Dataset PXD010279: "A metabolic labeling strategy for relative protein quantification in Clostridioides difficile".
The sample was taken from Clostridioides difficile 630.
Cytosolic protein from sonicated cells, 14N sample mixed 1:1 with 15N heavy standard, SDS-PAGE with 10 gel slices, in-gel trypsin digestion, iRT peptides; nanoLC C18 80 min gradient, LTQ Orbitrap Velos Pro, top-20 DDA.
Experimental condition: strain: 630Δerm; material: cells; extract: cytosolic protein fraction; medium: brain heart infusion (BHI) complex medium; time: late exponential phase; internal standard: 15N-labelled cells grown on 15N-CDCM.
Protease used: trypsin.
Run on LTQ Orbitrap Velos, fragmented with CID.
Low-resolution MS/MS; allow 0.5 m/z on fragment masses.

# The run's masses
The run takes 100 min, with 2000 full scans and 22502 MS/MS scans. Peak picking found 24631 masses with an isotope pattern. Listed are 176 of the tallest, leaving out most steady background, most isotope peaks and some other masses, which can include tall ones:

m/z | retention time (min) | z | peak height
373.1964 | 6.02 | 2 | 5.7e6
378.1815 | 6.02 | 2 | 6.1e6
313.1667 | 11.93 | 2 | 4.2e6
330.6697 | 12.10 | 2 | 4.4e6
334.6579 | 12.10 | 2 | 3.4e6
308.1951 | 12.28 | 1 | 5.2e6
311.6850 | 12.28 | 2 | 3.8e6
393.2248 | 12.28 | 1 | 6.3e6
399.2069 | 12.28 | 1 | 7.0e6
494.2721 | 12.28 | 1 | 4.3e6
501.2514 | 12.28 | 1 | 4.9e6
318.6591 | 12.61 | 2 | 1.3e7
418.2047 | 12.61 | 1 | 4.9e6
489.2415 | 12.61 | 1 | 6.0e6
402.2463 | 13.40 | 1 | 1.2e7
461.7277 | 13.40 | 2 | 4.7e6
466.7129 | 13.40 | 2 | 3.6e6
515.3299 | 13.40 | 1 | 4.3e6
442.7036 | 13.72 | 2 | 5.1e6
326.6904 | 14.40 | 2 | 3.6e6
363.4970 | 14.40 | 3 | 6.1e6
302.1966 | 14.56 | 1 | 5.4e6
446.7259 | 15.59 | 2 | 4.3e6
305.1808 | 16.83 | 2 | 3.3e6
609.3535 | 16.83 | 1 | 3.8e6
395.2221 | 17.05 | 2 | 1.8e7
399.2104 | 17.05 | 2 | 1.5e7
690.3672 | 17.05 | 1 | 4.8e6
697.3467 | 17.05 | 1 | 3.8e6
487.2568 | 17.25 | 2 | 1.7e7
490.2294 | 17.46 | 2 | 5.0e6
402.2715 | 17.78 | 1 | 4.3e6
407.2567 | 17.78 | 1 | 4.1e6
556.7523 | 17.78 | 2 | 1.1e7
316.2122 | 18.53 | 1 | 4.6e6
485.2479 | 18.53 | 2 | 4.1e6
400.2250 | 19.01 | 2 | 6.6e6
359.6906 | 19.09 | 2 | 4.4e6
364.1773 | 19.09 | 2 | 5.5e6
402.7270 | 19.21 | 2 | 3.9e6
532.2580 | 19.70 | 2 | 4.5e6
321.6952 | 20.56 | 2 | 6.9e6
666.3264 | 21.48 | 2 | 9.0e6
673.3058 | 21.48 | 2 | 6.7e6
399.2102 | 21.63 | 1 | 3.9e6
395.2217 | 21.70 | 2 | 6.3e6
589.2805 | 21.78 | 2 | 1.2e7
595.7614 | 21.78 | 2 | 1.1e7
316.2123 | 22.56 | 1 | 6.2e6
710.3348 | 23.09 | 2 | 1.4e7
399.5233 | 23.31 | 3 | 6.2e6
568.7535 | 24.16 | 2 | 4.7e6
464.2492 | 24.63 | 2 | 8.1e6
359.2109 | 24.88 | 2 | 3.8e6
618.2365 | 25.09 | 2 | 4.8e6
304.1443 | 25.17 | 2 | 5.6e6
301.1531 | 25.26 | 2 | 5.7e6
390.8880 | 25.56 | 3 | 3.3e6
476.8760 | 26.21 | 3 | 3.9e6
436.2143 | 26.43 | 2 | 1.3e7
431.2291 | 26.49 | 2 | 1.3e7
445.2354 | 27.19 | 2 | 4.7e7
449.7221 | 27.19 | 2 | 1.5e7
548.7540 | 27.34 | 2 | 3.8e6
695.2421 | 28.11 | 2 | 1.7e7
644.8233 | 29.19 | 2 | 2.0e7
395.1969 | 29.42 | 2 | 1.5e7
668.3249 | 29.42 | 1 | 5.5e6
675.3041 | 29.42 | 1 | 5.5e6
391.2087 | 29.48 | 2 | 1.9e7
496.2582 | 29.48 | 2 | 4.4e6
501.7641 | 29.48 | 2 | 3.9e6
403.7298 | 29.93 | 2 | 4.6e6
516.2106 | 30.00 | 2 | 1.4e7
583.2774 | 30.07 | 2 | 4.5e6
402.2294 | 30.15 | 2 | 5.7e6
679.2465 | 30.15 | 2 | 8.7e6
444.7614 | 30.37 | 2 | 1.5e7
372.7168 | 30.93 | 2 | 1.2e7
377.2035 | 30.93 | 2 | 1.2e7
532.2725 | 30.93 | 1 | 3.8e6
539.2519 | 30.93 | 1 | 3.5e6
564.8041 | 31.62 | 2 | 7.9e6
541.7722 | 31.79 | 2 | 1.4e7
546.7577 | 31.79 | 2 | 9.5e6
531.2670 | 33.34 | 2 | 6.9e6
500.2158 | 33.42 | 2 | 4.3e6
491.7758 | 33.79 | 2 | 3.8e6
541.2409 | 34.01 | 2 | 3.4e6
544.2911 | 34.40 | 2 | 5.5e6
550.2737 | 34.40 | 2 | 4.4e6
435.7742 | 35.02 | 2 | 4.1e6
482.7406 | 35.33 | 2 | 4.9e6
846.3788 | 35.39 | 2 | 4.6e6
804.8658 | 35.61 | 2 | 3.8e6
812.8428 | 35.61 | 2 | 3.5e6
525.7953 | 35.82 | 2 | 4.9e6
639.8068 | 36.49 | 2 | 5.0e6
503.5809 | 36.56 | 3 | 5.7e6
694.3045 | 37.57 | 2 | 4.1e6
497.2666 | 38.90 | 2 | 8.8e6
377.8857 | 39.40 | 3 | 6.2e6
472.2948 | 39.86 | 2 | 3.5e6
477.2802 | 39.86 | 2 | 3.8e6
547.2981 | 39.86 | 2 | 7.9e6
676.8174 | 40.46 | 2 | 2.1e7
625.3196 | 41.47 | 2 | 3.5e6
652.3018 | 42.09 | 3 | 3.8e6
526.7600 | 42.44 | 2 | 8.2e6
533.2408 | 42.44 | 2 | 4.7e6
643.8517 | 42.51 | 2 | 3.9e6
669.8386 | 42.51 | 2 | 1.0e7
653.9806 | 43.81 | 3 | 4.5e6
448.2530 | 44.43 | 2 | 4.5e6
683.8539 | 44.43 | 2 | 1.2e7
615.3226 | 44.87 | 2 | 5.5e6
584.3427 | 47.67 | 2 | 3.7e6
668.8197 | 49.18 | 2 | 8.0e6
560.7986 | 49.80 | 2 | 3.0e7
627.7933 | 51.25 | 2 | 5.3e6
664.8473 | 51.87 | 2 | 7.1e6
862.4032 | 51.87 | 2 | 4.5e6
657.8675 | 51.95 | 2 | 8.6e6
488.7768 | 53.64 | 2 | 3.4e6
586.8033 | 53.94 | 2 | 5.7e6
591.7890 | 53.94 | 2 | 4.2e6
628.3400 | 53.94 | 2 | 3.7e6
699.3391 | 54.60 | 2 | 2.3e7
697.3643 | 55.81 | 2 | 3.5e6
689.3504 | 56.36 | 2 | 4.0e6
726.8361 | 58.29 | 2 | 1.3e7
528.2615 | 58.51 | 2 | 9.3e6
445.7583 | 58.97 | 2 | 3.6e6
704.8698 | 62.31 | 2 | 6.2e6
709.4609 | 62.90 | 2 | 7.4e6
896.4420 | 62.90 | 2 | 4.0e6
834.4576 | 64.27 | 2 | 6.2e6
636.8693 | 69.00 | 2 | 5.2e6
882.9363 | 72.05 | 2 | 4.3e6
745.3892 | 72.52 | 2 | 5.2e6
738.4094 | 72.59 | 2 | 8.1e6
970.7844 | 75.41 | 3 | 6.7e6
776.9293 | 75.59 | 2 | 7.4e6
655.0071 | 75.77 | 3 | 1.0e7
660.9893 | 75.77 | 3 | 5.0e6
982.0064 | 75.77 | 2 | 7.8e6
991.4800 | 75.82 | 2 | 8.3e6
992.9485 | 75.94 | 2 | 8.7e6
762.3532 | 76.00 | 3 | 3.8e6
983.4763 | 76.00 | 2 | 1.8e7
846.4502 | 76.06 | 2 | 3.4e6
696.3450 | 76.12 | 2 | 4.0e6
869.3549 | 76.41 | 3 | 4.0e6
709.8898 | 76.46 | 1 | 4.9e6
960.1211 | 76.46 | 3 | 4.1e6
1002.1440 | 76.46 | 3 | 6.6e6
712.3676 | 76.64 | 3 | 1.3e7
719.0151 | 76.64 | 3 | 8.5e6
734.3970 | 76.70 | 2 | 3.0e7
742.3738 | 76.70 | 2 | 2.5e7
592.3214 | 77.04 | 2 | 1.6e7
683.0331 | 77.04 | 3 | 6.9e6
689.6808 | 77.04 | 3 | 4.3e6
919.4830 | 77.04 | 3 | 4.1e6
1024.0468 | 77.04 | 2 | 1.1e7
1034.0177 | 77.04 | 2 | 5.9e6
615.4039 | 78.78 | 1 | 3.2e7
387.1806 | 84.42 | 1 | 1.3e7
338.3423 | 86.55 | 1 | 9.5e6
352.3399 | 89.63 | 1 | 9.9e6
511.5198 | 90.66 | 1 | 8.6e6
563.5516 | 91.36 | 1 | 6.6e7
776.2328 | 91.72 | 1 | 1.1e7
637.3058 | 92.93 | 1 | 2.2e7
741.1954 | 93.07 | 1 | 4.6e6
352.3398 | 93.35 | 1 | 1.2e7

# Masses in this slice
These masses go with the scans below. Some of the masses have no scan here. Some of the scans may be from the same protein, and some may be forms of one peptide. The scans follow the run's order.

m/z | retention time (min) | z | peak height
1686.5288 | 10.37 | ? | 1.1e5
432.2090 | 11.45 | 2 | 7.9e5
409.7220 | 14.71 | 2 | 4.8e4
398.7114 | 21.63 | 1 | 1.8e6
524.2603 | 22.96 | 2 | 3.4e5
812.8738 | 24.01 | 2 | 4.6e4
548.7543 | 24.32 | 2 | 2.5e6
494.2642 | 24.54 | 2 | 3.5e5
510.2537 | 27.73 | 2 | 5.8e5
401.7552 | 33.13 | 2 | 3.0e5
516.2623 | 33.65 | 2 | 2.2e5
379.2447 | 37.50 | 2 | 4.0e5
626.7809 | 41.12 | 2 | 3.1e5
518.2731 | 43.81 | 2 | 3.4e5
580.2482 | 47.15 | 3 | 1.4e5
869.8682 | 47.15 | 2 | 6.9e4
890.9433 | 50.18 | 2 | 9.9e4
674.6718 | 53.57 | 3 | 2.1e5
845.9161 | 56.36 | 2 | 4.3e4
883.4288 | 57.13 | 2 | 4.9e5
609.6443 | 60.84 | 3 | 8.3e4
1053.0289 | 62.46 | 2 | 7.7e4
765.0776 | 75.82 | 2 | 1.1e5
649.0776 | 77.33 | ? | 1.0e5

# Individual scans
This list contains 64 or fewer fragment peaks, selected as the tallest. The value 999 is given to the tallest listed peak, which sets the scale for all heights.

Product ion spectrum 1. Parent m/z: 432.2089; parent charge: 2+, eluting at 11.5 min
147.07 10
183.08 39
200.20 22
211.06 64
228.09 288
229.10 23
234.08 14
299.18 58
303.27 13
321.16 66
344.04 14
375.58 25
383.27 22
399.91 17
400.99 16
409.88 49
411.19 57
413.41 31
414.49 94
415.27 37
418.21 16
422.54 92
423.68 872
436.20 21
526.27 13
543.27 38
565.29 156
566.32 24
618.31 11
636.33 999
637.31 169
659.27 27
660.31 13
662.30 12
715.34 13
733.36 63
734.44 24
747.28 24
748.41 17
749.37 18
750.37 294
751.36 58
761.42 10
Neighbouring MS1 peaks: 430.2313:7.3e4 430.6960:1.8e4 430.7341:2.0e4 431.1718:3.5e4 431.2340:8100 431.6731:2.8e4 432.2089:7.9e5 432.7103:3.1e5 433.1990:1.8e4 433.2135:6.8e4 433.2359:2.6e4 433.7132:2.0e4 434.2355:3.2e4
Potential peptides: {"INAEDSSK": "very strong"}
Peak labels: 636.33 y6, 750.37 y7, 228.09 b2, 637.31 y6 isotope, 565.29 y5, 321.16 y3, 211.06 b2-NH3, 733.36 y7-NH3, 751.36 y7 isotope, 299.18 b3, 411.19 b4-NH3, 543.27 b5, 566.32 y5 isotope, 734.44 y7-NH3 isotope, 200.20 a2, 436.20 y4

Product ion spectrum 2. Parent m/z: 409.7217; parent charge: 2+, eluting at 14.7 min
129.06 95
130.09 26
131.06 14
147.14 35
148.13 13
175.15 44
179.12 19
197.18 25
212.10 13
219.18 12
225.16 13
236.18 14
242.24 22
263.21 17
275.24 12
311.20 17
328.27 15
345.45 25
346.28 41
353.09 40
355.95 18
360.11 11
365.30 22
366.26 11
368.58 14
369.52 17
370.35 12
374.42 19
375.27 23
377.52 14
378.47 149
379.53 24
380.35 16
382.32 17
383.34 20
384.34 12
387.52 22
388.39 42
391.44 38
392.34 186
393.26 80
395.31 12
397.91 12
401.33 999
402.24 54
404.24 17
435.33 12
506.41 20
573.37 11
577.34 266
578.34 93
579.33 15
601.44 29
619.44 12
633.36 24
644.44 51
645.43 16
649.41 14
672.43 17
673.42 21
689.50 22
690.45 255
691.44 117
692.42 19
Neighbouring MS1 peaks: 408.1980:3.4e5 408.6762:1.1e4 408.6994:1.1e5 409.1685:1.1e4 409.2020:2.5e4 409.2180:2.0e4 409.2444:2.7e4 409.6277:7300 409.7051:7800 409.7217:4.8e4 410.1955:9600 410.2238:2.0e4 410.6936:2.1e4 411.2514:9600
Potential peptides: no reliable match

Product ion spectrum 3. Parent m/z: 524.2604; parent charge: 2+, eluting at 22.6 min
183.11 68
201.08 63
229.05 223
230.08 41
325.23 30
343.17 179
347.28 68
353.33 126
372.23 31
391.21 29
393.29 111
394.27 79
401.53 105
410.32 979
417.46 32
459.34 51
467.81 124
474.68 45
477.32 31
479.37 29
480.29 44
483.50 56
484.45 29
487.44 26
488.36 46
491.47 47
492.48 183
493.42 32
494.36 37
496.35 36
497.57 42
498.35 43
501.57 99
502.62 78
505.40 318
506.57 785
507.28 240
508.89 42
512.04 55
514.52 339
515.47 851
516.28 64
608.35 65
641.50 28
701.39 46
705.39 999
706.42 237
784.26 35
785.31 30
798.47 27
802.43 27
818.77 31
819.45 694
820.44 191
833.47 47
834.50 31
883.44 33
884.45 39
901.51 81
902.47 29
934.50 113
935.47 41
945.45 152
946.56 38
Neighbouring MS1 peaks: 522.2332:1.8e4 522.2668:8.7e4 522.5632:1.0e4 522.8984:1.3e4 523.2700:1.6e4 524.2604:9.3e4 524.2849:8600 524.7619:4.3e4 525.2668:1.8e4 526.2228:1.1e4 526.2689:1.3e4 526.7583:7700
Potential peptides: {"LDNPNM(ox)SLK": "very strong"}
Peak labels: 705.39 y6, 410.32 y7++, 515.47 prec-H2O++, 819.45 y7, 706.42 y6 isotope, 229.05 b2, 820.44 y7 isotope, 343.17 b3, 353.33 y6++, 467.81 y8++, 934.50 y8, 901.51 b8, 347.28 y3, 608.35 y5, 201.08 a2, 701.39 b6, 935.47 y8 isotope, 884.45 b8-NH3, 494.36 y4, 883.44 b8-H2O, 477.32 y4-NH3, 325.23 b3-H2O, 902.47 b8 isotope, 802.43 y7-NH3

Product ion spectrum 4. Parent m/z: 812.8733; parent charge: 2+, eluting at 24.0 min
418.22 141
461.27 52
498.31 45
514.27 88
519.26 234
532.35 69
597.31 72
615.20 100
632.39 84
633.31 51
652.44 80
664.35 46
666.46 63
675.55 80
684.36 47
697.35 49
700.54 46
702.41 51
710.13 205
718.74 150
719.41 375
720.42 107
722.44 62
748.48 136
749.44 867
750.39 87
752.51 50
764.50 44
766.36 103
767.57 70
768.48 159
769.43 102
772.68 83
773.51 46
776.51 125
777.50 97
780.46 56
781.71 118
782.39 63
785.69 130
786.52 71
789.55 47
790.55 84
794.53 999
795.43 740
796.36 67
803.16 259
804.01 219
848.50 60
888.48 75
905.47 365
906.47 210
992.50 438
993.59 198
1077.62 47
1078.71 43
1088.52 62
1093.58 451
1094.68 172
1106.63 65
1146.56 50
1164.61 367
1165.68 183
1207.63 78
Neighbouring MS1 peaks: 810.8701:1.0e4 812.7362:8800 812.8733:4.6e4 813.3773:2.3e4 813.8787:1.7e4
Potential peptides: {"TSSGQATSGESLTGADR": "very strong"}
Peak labels: 1093.58 y11, 992.50 y10, 719.41 y7, 1164.61 y12, 905.47 y9, 519.26 y5, 906.47 b10, 993.59 y10 isotope, 1165.68 y12 isotope, 1094.68 y11 isotope, 418.22 y4, 514.27 b6-H2O, 632.39 y6, 675.55 y14++, 1207.63 b13, 532.35 b6, 1106.63 b12, 1088.52 b12-H2O, 848.50 y8, 461.27 b5, 633.31 b7, 1146.56 y12-H2O

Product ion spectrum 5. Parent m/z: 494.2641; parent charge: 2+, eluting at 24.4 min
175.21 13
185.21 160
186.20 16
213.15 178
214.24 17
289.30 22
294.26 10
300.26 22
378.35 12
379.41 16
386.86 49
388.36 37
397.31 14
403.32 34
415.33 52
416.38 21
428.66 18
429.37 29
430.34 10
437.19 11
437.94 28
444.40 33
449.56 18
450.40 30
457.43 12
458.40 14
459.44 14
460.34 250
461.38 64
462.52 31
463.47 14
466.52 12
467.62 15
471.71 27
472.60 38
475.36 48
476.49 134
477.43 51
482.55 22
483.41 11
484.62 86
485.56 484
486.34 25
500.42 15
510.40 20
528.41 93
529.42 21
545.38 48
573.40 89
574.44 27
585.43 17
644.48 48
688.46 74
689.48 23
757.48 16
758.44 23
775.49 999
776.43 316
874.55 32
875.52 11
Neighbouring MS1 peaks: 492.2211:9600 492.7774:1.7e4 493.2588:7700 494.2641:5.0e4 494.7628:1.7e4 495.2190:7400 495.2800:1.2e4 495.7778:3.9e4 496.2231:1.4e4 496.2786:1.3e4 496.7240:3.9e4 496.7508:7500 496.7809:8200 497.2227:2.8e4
Potential peptides: {"IVSDLGNNR": "very strong"}
Peak labels: 775.49 y7, 485.56 prec-H2O++, 776.43 y7 isotope, 460.34 y4, 213.15 b2, 185.21 a2, 528.41 b5, 573.40 y5, 688.46 y6, 461.38 y4 isotope, 415.33 b4, 388.36 y7++, 403.32 y3, 874.55 y8, 437.94 y8++, 574.44 y5 isotope, 758.44 y7-NH3, 689.48 y6 isotope, 289.30 y2, 300.26 b3, 529.42 b5 isotope, 875.52 y8 isotope

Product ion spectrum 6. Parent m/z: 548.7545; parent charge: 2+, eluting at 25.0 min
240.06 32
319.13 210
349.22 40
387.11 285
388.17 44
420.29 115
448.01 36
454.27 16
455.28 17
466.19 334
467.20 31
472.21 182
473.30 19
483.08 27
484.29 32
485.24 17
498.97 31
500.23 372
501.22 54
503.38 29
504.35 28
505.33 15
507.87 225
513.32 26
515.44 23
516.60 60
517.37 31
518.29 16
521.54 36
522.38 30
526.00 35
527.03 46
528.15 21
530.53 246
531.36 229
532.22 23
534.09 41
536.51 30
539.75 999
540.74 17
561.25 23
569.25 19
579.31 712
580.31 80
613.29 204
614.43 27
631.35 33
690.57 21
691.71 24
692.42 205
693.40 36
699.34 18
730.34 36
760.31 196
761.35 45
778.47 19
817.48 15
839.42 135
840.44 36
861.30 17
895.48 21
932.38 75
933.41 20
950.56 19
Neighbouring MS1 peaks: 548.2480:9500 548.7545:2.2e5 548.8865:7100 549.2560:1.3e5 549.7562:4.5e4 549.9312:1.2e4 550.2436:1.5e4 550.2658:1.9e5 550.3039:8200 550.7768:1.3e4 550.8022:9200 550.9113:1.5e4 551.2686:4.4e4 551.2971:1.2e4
Potential peptides: {"EQM(ox)ILM(ox)GDK": "very strong"}
Peak labels: 539.75 prec-H2O++, 579.31 y5, 500.23 b4-H2O, 466.19 y4, 387.11 b3-H2O, 319.13 y3, 692.42 y6, 613.29 b5-H2O, 760.31 b6-H2O, 839.42 y7, 420.29 y7++, 580.31 y5 isotope, 932.38 b8-H2O, 840.44 y7 isotope, 693.40 y6 isotope, 631.35 b5, 240.06 b2-H2O, 484.29 y8++, 467.20 y4 isotope, 561.25 y5-H2O

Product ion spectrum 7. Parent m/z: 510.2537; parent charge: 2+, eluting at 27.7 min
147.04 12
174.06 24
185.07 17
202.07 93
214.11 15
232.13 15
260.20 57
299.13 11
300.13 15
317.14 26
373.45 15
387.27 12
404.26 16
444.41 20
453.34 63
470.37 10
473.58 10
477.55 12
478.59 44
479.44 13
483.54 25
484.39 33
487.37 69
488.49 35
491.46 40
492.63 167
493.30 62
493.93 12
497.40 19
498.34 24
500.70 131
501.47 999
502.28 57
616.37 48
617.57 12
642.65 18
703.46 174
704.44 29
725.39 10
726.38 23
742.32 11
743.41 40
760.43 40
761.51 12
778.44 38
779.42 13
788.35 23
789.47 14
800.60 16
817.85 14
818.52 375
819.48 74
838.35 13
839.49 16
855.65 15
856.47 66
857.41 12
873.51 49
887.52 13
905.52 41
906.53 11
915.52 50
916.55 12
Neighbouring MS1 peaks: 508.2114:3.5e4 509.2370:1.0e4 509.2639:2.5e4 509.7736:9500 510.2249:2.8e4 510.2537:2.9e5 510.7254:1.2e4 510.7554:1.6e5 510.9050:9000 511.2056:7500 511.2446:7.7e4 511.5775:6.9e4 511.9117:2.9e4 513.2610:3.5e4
Potential peptides: {"NSDSENILK": "very strong"}
Peak labels: 501.47 prec-H2O++, 818.52 y7, 703.46 y6, 202.07 b2, 819.48 y7 isotope, 487.37 y4, 856.47 b8-NH3, 453.34 y8++, 260.20 y2, 873.51 b8, 616.37 y5, 905.52 y8, 743.41 b7-NH3, 760.43 b7, 704.44 y6 isotope, 317.14 b3, 174.06 a2, 857.41 b8-NH3 isotope, 761.51 b7 isotope, 617.57 y5 isotope, 906.53 y8 isotope

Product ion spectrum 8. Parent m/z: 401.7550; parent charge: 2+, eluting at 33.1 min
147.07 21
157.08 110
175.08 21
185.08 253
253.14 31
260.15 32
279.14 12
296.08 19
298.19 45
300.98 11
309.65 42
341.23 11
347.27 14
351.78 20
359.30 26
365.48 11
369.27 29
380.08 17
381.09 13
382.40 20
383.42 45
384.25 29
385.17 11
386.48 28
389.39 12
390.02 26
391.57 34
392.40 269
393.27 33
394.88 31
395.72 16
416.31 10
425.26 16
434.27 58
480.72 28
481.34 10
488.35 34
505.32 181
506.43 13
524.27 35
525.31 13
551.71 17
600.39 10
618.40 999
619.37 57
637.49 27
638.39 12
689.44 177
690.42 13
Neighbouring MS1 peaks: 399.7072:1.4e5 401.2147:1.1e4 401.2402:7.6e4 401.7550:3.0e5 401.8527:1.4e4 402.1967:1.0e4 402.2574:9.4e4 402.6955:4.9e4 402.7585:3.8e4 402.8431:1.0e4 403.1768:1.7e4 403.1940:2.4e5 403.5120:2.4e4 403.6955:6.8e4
Potential peptides: {"IALASSIK": "very strong"}
Peak labels: 618.40 y6, 185.08 b2, 505.32 y5, 689.44 y7, 157.08 a2, 434.27 y4, 619.37 y6 isotope, 298.19 b3, 488.35 y5-NH3, 260.15 y2, 253.14 y5++, 369.27 b4, 147.07 y1, 506.43 y5 isotope, 690.42 y7 isotope

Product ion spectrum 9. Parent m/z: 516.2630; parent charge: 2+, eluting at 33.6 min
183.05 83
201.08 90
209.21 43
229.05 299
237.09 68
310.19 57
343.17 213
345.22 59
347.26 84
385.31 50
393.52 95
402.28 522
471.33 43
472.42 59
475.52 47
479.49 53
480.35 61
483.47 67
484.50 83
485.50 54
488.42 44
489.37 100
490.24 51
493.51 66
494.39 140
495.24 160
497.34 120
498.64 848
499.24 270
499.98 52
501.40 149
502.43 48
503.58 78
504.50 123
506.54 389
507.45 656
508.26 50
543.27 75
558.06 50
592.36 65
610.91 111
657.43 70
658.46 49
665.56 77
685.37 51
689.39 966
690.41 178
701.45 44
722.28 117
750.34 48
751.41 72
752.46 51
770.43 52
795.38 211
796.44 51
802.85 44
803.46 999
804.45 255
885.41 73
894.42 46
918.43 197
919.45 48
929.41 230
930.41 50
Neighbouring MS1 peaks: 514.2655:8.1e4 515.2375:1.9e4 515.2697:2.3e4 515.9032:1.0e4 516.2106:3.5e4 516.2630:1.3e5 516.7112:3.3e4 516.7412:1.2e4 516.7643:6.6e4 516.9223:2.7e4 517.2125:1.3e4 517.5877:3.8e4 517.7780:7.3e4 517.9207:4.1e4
Relative to scan 3, this peptide measures about 15.99 Da lighter. Recurring here: scan 3's b2, b3 and y3. Shifted by that mass, divided by the ion's charge: that scan's b6 to 685.37, b8 to 885.41, y5 to 592.36, y6 to 689.39, y6++ to 345.22.
Potential peptides: {"LDNPNMSLK": "very strong"}
Peak labels: 803.46 y7, 689.39 y6, 507.45 prec-H2O++, 402.28 y7++, 229.05 b2, 804.45 y7 isotope, 343.17 b3, 918.43 y8, 690.41 y6 isotope, 201.08 a2, 347.26 y3, 885.41 b8, 592.36 y5, 345.22 y6++, 685.37 b6, 919.45 y8 isotope

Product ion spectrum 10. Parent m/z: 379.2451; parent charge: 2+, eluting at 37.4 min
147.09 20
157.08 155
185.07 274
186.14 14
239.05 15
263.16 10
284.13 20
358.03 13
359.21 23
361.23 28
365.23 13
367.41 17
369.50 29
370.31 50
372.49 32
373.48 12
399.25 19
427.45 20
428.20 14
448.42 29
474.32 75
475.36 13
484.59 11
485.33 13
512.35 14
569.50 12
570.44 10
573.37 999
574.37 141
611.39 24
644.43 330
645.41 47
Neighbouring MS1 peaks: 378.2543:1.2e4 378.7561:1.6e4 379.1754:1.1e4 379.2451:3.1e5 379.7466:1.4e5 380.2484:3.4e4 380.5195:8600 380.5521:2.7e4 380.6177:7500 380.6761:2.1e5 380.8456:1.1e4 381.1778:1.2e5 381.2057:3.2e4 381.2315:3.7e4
Potential peptides: {"IAVDIVK": "very strong"}
Peak labels: 573.37 y5, 644.43 y6, 185.07 b2, 157.08 a2, 574.37 y5 isotope, 474.32 y4, 370.31 prec-H2O++, 645.41 y6 isotope, 611.39 b6, 359.21 y3, 284.13 b3, 147.09 y1, 399.25 b4, 512.35 b5, 475.36 y4 isotope

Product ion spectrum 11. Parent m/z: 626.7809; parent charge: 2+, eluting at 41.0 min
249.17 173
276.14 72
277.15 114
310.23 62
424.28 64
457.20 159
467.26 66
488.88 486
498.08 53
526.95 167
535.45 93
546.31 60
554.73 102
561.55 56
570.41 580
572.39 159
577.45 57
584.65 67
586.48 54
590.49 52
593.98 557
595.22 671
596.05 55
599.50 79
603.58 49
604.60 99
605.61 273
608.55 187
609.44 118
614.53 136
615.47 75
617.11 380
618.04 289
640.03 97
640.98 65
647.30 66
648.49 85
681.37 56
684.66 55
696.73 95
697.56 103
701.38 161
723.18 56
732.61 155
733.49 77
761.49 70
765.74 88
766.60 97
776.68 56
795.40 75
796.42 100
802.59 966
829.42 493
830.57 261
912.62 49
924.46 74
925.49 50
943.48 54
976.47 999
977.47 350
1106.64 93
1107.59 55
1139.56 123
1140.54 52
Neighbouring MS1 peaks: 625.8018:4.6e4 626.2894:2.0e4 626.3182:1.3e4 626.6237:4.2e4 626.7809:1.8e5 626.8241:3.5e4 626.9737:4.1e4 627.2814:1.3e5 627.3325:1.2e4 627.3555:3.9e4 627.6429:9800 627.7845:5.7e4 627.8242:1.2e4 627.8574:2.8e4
Potential peptides: {"IYM(ox)QEDFYK": "very strong"}
Peak labels: 976.47 y7, 570.41 y8++, 829.42 y6, 488.88 y7++, 977.47 y7 isotope, 830.57 y6 isotope, 249.17 a2, 701.38 y5, 572.39 y4, 457.20 y3, 1139.56 y8, 277.15 b2, 796.42 b6, 1106.64 b8, 424.28 b3, 310.23 y2, 681.37 b5, 1107.59 b8 isotope, 943.48 b7, 1140.54 y8 isotope

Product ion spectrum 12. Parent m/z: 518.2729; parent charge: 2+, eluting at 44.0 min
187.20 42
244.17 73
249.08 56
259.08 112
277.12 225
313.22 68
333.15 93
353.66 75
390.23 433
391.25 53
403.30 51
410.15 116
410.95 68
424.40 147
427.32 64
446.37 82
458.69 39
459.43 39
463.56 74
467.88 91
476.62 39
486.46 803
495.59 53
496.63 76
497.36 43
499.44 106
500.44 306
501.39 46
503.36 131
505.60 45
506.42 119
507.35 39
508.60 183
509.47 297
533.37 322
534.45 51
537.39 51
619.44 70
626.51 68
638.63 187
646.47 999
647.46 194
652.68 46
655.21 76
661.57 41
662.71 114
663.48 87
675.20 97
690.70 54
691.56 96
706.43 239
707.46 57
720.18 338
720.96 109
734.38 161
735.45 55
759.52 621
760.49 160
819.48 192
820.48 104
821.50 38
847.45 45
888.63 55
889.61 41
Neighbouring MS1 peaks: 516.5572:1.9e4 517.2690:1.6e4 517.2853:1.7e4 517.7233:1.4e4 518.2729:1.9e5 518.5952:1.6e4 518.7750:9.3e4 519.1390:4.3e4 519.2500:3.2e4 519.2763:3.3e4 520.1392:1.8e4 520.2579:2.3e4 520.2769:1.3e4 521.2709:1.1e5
Potential peptides: {"M(ox)EILSLGEK": "very strong"}
Peak labels: 646.47 y6, 759.52 y7, 390.23 b3, 533.37 y5, 509.47 prec-H2O++, 277.12 b2, 647.46 y6 isotope, 760.49 b7, 503.36 b4, 259.08 b2-H2O, 333.15 y3, 446.37 y4, 249.08 a2, 888.63 y8, 391.25 b3 isotope, 534.45 y5 isotope

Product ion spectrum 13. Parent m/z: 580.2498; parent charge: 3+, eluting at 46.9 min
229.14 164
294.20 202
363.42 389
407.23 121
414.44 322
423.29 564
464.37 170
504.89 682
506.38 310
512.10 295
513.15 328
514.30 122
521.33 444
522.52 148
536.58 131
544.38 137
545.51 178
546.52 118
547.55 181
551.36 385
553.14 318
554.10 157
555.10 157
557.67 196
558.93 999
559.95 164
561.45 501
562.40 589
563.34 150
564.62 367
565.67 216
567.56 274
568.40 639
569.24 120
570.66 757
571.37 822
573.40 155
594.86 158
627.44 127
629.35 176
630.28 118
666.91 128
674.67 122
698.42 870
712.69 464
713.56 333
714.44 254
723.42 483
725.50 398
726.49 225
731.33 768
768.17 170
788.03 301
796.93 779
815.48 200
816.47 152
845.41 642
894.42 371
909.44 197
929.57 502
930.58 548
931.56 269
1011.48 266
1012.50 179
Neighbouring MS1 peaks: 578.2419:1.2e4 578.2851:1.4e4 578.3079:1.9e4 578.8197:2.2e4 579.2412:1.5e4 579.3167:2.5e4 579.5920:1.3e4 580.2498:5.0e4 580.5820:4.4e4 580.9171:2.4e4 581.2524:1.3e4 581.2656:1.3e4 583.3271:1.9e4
Potential peptides: {"KNDEDEYM(ox)M(ox)SGLFK": "very strong"}
Peak labels: 698.42 y6, 796.93 b13++, 731.33 b6, 504.89 y8++, 845.41 y7, 423.29 y7++, 723.42 b12++, 521.33 b8++, 551.36 y5, 894.42 b7, 294.20 y2, 629.35 b10-H2O++, 464.37 y4, 594.86 b9++, 666.91 b11++, 407.23 y3

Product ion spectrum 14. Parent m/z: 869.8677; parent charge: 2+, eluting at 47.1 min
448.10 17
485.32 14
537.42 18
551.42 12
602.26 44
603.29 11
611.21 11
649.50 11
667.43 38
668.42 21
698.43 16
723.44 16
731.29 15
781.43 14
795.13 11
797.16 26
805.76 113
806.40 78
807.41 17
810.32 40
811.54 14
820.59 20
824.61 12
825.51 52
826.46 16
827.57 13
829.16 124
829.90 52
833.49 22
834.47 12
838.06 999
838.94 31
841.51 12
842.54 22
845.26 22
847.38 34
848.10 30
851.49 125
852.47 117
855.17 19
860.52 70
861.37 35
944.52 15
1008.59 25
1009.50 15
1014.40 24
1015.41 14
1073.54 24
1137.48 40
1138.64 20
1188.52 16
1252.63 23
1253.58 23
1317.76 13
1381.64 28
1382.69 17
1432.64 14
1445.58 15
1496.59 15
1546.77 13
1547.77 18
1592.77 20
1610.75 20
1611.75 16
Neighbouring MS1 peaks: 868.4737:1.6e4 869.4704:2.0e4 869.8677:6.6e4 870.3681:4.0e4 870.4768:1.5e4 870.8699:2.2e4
Potential peptides: {"KNDEDEYM(ox)M(ox)SGLFK": "very strong"}
Peak labels: 805.76 y13++, 602.26 b5, 1137.48 y9, 1381.64 y11, 1008.59 y8, 1252.63 y10, 1610.75 y13, 1138.64 y9 isotope, 1382.69 y11 isotope, 698.43 y6, 1188.52 b9, 1611.75 y13 isotope, 1445.58 b12, 1009.50 y8 isotope, 551.42 y5, 603.29 b5 isotope

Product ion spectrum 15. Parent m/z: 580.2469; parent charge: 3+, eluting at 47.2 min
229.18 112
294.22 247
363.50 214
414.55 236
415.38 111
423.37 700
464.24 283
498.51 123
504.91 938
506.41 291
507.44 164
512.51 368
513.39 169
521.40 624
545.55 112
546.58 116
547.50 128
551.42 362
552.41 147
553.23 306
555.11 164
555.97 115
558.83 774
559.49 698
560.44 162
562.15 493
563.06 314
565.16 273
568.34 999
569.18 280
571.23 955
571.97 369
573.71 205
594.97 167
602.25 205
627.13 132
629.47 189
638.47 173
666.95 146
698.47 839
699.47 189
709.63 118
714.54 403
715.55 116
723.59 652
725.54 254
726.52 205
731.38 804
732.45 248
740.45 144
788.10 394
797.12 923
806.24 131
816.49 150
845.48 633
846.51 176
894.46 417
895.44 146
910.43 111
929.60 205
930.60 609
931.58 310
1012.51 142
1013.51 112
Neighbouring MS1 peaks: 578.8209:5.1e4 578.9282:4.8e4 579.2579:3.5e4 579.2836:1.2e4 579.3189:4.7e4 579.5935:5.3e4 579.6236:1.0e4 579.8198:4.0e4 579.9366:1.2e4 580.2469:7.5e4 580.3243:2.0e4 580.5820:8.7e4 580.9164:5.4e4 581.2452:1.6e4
The same neutral mass as scan 14, in a different charge state and at about the same time. Shared peaks include scan 14's b5, y5, y6 and y13++.
Potential peptides: {"KNDEDEYM(ox)M(ox)SGLFK": "very strong"}
Peak labels: 504.91 y8++, 797.12 b13++, 698.47 y6, 731.38 b6, 423.37 y7++, 723.59 b12++, 845.48 y7, 521.40 b8++, 894.46 b7, 714.54 b12-H2O++, 551.42 y5, 464.24 y4, 732.45 b6 isotope, 294.22 y2, 602.25 b5, 629.47 b10-H2O++, 699.47 y6 isotope, 846.51 y7 isotope, 638.47 b10++, 594.97 b9++, 552.41 y5 isotope, 895.44 b7 isotope, 666.95 b11++, 627.13 y10++, 806.24 y13++

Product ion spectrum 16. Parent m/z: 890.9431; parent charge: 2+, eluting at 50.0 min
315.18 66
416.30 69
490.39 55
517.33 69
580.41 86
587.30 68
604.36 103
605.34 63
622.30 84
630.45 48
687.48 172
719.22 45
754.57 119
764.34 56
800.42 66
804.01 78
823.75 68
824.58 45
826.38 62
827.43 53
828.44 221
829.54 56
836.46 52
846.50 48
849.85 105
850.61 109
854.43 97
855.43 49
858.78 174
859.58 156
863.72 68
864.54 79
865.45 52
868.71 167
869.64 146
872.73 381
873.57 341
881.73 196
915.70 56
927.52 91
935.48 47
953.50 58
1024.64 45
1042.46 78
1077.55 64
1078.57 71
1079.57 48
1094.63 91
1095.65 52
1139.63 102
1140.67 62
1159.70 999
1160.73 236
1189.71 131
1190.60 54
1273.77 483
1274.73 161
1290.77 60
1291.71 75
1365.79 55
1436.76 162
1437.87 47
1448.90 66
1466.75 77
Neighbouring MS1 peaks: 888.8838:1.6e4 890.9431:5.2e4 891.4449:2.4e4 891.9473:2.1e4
Potential peptides: {"SSVAYNPM(ox)DLGLTTPAK": "very strong"}
Peak labels: 1159.70 y11, 1273.77 y12, 1160.73 y11 isotope, 687.48 y7, 1436.76 y13, 1274.73 y12 isotope, 754.57 y14++, 604.36 b6-H2O, 1094.63 b10, 580.41 y11++, 622.30 b6, 804.01 y15++, 1466.75 b14, 517.33 y5, 416.30 y4, 315.18 y3, 1077.55 b10-NH3, 953.50 a9, 915.70 y9, 1365.79 b13, 490.39 b5-H2O, 1095.65 b10 isotope, 630.45 y6, 1437.87 y13 isotope

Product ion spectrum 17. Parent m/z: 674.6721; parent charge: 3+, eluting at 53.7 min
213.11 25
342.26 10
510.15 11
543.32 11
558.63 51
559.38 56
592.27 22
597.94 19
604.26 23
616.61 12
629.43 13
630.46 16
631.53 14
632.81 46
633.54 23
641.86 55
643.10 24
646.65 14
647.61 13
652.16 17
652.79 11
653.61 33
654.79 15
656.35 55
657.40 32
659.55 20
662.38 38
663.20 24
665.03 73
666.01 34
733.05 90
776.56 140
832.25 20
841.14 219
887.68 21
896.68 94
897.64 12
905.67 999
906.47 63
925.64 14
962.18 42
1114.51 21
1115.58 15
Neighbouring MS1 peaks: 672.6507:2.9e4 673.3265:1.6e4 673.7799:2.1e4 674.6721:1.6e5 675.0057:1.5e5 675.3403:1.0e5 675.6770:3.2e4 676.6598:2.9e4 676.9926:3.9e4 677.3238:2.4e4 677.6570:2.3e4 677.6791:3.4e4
Potential peptides: {"VIEESLSPYLSDEERQK": "strong"}
Peak labels: 905.67 y15++, 841.14 y14++, 776.56 y13++, 896.68 y15-H2O++, 733.05 y12++, 641.86 y16+++, 632.81 y10++, 962.18 y16++, 213.11 b2, 604.26 y15+++

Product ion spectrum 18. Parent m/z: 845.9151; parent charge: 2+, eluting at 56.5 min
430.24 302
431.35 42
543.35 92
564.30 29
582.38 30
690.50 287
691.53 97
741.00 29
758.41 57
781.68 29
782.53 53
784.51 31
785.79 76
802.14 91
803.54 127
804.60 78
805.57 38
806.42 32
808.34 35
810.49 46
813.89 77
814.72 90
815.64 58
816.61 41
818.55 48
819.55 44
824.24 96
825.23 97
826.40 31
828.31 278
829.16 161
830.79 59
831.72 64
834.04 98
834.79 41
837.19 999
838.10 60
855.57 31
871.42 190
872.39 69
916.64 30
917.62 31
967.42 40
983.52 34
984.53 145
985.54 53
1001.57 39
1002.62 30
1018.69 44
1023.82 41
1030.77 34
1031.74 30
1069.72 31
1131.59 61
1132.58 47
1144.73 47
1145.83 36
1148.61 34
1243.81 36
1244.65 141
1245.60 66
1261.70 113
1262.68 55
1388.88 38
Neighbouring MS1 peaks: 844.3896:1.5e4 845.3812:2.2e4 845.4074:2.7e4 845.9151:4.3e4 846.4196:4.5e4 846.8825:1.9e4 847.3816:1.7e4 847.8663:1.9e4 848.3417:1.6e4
Potential peptides: {"QC(pam)EDNNIIFIGPTR": "very strong"}
Peak labels: 837.19 prec-H2O++, 430.24 y4, 690.50 y6, 871.42 b7-NH3, 984.53 b8-NH3, 1244.65 b10-NH3, 803.54 y7, 1261.70 b10, 691.53 y6 isotope, 543.35 y5, 804.60 y7 isotope, 872.39 b7-NH3 isotope, 1245.60 b10-NH3 isotope, 1131.59 b9-NH3, 758.41 b6-NH3, 1262.68 b10 isotope, 985.54 b8-NH3 isotope, 1132.58 b9-NH3 isotope, 1144.73 y10, 431.35 y4 isotope, 1001.57 b8, 1388.88 y12, 1145.83 y10 isotope, 1030.77 y9, 1148.61 b9, 983.52 b8-H2O, 916.64 y8, 1002.62 b8 isotope

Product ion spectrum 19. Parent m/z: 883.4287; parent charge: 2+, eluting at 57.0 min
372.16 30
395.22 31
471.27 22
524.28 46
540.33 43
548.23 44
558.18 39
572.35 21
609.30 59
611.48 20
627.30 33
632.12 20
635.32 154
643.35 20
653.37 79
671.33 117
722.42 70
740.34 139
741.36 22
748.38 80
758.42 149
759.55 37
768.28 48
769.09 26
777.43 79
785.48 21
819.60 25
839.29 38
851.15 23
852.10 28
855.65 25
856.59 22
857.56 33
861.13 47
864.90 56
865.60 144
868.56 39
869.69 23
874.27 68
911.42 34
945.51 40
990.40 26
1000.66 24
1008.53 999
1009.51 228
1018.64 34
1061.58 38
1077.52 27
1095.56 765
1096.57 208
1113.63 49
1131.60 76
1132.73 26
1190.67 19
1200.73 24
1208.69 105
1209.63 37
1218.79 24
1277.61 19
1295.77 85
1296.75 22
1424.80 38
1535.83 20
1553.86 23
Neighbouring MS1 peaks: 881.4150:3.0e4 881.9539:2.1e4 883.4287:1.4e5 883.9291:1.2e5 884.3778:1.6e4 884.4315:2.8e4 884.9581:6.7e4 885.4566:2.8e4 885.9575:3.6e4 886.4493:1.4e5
Potential peptides: {"VIEESLSPYLSDEER": "very strong"}
Peak labels: 1008.53 y8, 1095.56 y9, 1009.51 y8 isotope, 1096.57 y9 isotope, 635.32 y5, 758.42 b7, 740.34 b7-H2O, 671.33 b6, 1208.69 y10, 1295.77 y11, 748.38 y6, 653.37 b6-H2O, 777.43 y13++, 1131.60 b10, 1113.63 b10-H2O, 548.23 y4, 540.33 b5-H2O, 558.18 b5, 1424.80 y12, 759.55 b7 isotope, 1209.63 y10 isotope, 911.42 y7, 1018.64 b9, 1077.52 y9-H2O, 1132.73 b10 isotope, 990.40 y8-H2O, 1218.79 b11, 1000.66 b9-H2O, 1200.73 b11-H2O, 1553.86 y13, 1296.75 y11 isotope, 741.36 b7-H2O isotope, 471.27 b4, 643.35 a6, 1535.83 y13-H2O, 1277.61 y11-H2O

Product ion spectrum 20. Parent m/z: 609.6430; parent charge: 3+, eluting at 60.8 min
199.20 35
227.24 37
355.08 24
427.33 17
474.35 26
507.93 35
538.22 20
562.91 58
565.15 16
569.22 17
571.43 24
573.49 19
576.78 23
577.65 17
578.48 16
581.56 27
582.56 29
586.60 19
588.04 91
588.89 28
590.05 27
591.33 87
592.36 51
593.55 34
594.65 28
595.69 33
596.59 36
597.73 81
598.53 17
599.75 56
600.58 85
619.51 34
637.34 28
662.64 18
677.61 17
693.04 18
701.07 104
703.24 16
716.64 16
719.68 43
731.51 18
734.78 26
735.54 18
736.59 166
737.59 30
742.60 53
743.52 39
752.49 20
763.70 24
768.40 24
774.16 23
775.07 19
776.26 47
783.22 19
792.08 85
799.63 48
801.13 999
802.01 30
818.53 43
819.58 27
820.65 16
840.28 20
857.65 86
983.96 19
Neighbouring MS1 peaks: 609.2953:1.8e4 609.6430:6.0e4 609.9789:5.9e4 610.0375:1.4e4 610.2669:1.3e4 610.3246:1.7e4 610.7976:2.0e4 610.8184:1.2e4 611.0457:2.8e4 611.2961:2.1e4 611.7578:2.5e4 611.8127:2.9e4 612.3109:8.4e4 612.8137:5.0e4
Potential peptides: {"IIEAYIDKEDYDLAR": "very strong"}
Peak labels: 801.13 y13++, 736.59 y12++, 701.07 y11++, 857.65 y14++, 562.91 y9++, 227.24 b2, 199.20 a2, 637.34 y5, 474.35 y4, 752.49 y6

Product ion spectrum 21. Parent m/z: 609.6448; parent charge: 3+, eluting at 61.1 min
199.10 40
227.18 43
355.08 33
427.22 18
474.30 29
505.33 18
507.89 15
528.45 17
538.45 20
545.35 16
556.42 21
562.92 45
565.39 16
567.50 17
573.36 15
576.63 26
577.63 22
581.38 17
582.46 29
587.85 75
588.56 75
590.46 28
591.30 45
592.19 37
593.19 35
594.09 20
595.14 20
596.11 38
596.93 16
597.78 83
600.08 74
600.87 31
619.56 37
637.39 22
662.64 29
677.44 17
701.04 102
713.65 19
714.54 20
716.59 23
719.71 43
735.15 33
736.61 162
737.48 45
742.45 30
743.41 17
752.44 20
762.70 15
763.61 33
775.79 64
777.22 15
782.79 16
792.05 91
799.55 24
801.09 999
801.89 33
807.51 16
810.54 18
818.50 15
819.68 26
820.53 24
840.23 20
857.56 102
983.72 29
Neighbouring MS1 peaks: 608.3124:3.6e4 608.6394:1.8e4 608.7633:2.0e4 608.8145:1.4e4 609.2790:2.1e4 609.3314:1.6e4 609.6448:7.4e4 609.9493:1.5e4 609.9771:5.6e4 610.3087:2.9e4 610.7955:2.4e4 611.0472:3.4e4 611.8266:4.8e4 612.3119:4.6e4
Same precursor as scan 20 and at about the same time. Shared peaks include that scan's y4, y5, y6, y9++, y11++, y12++, y13++ and y14++.
Potential peptides: {"IIEAYIDKEDYDLAR": "very strong"}
Peak labels: 801.09 y13++, 736.61 y12++, 701.04 y11++, 857.56 y14++, 562.92 y9++, 227.18 b2, 199.10 a2, 474.30 y4, 590.46 b5, 637.39 y5, 538.45 b9++, 752.44 y6

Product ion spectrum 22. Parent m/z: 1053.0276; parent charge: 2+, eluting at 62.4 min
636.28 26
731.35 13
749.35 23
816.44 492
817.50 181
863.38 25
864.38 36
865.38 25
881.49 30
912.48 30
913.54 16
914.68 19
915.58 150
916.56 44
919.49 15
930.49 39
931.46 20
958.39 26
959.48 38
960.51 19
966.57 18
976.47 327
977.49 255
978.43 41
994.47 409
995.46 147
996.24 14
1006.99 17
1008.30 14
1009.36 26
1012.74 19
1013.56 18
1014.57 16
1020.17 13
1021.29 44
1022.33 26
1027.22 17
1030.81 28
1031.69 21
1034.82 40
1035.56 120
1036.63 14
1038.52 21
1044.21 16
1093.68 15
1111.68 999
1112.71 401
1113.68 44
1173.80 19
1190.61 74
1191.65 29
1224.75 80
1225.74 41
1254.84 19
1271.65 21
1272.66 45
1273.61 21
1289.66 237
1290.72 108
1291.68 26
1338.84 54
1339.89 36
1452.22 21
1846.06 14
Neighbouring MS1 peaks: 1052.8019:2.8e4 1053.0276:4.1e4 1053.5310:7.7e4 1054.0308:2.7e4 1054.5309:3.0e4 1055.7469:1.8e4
Potential peptides: {"ETM(ox)M(ox)ELNIPVVPGSESVLK": "very strong"}
Peak labels: 1111.68 y11, 816.44 y8, 994.47 b8, 1112.71 y11 isotope, 976.47 b8-H2O, 1289.66 b11, 817.50 y8 isotope, 915.58 y9, 995.46 b8 isotope, 1290.72 b11 isotope, 1224.75 y12, 1190.61 b10, 1338.84 y13, 1272.66 b11-NH3, 916.56 y9 isotope, 1225.74 y12 isotope, 1339.89 y13 isotope, 864.38 b7-NH3, 881.49 b7, 1191.65 b10 isotope, 636.28 b5-H2O, 865.38 b7-NH3 isotope, 863.38 b7-H2O, 749.35 b6-H2O, 1271.65 b11-H2O, 1273.61 b11-NH3 isotope, 1093.68 y11-H2O

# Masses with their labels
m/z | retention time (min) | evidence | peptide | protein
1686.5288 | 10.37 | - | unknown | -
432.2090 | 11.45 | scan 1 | INAEDSSK | accC
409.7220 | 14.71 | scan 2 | unknown | -
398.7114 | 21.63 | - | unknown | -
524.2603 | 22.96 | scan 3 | LDNPNM(ox)SLK | Transcriptional regulator, TPR family (Q181S0)
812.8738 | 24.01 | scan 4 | TSSGQATSGESLTGADR | cwp84
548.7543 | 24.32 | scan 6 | EQM(ox)ILM(ox)GDK | accC
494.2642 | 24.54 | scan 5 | IVSDLGNNR | Transcriptional regulator, TPR family (Q181S0)
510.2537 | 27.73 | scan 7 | NSDSENILK | Transcriptional regulator, TPR family (Q181S0)
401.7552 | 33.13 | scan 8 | IALASSIK | Transcriptional regulator, TPR family (Q181S0)
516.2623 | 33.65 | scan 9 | LDNPNMSLK | Transcriptional regulator, TPR family (Q181S0)
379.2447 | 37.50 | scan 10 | IAVDIVK | accC
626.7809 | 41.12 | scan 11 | IYM(ox)QEDFYK | Transcriptional regulator, TPR family (Q181S0)
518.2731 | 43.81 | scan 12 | M(ox)EILSLGEK | Transcriptional regulator, TPR family (Q181S0)
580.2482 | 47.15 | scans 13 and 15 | KNDEDEYM(ox)M(ox)SGLFK | Transcriptional regulator, TPR family (Q181S0)
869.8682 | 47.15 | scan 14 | KNDEDEYM(ox)M(ox)SGLFK | Transcriptional regulator, TPR family (Q181S0)
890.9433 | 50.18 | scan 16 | SSVAYNPM(ox)DLGLTTPAK | cwp84
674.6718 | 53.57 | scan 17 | VIEESLSPYLSDEERQK | accC
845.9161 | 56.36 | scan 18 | QC(pam)EDNNIIFIGPTR | accC
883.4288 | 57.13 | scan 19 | VIEESLSPYLSDEER | accC
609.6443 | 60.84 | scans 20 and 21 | IIEAYIDKEDYDLAR | Transcriptional regulator, TPR family (Q181S0)
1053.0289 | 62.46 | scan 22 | ETM(ox)M(ox)ELNIPVVPGSESVLK | accC
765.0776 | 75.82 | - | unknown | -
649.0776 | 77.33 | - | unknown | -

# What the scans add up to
- Scans 1, 6, 10, 17, 18, 19 and 22: 7 peptides of Biotin carboxylase (accC, Q187P8). These scans cover residues 94-116, 121-139, 238-254, 258-264 and 339-346 of its 453 residues.
- Scans 3, 5, 7, 8, 9, 11, 12, 13, 14, 15, 20 and 21: 8 peptides of Transcriptional regulator, TPR family (CD630_36680, Q181S0). These scans cover residues 1-9, 148-156, 164-172, 210-218, 307-335, 340-347 and 384-392 of its 430 residues.
- Scans 4 and 16: 2 peptides of Cell surface protein cwp84 (cwp84, Q183M1). These scans cover residues 92-108 and 496-512 of its 803 residues.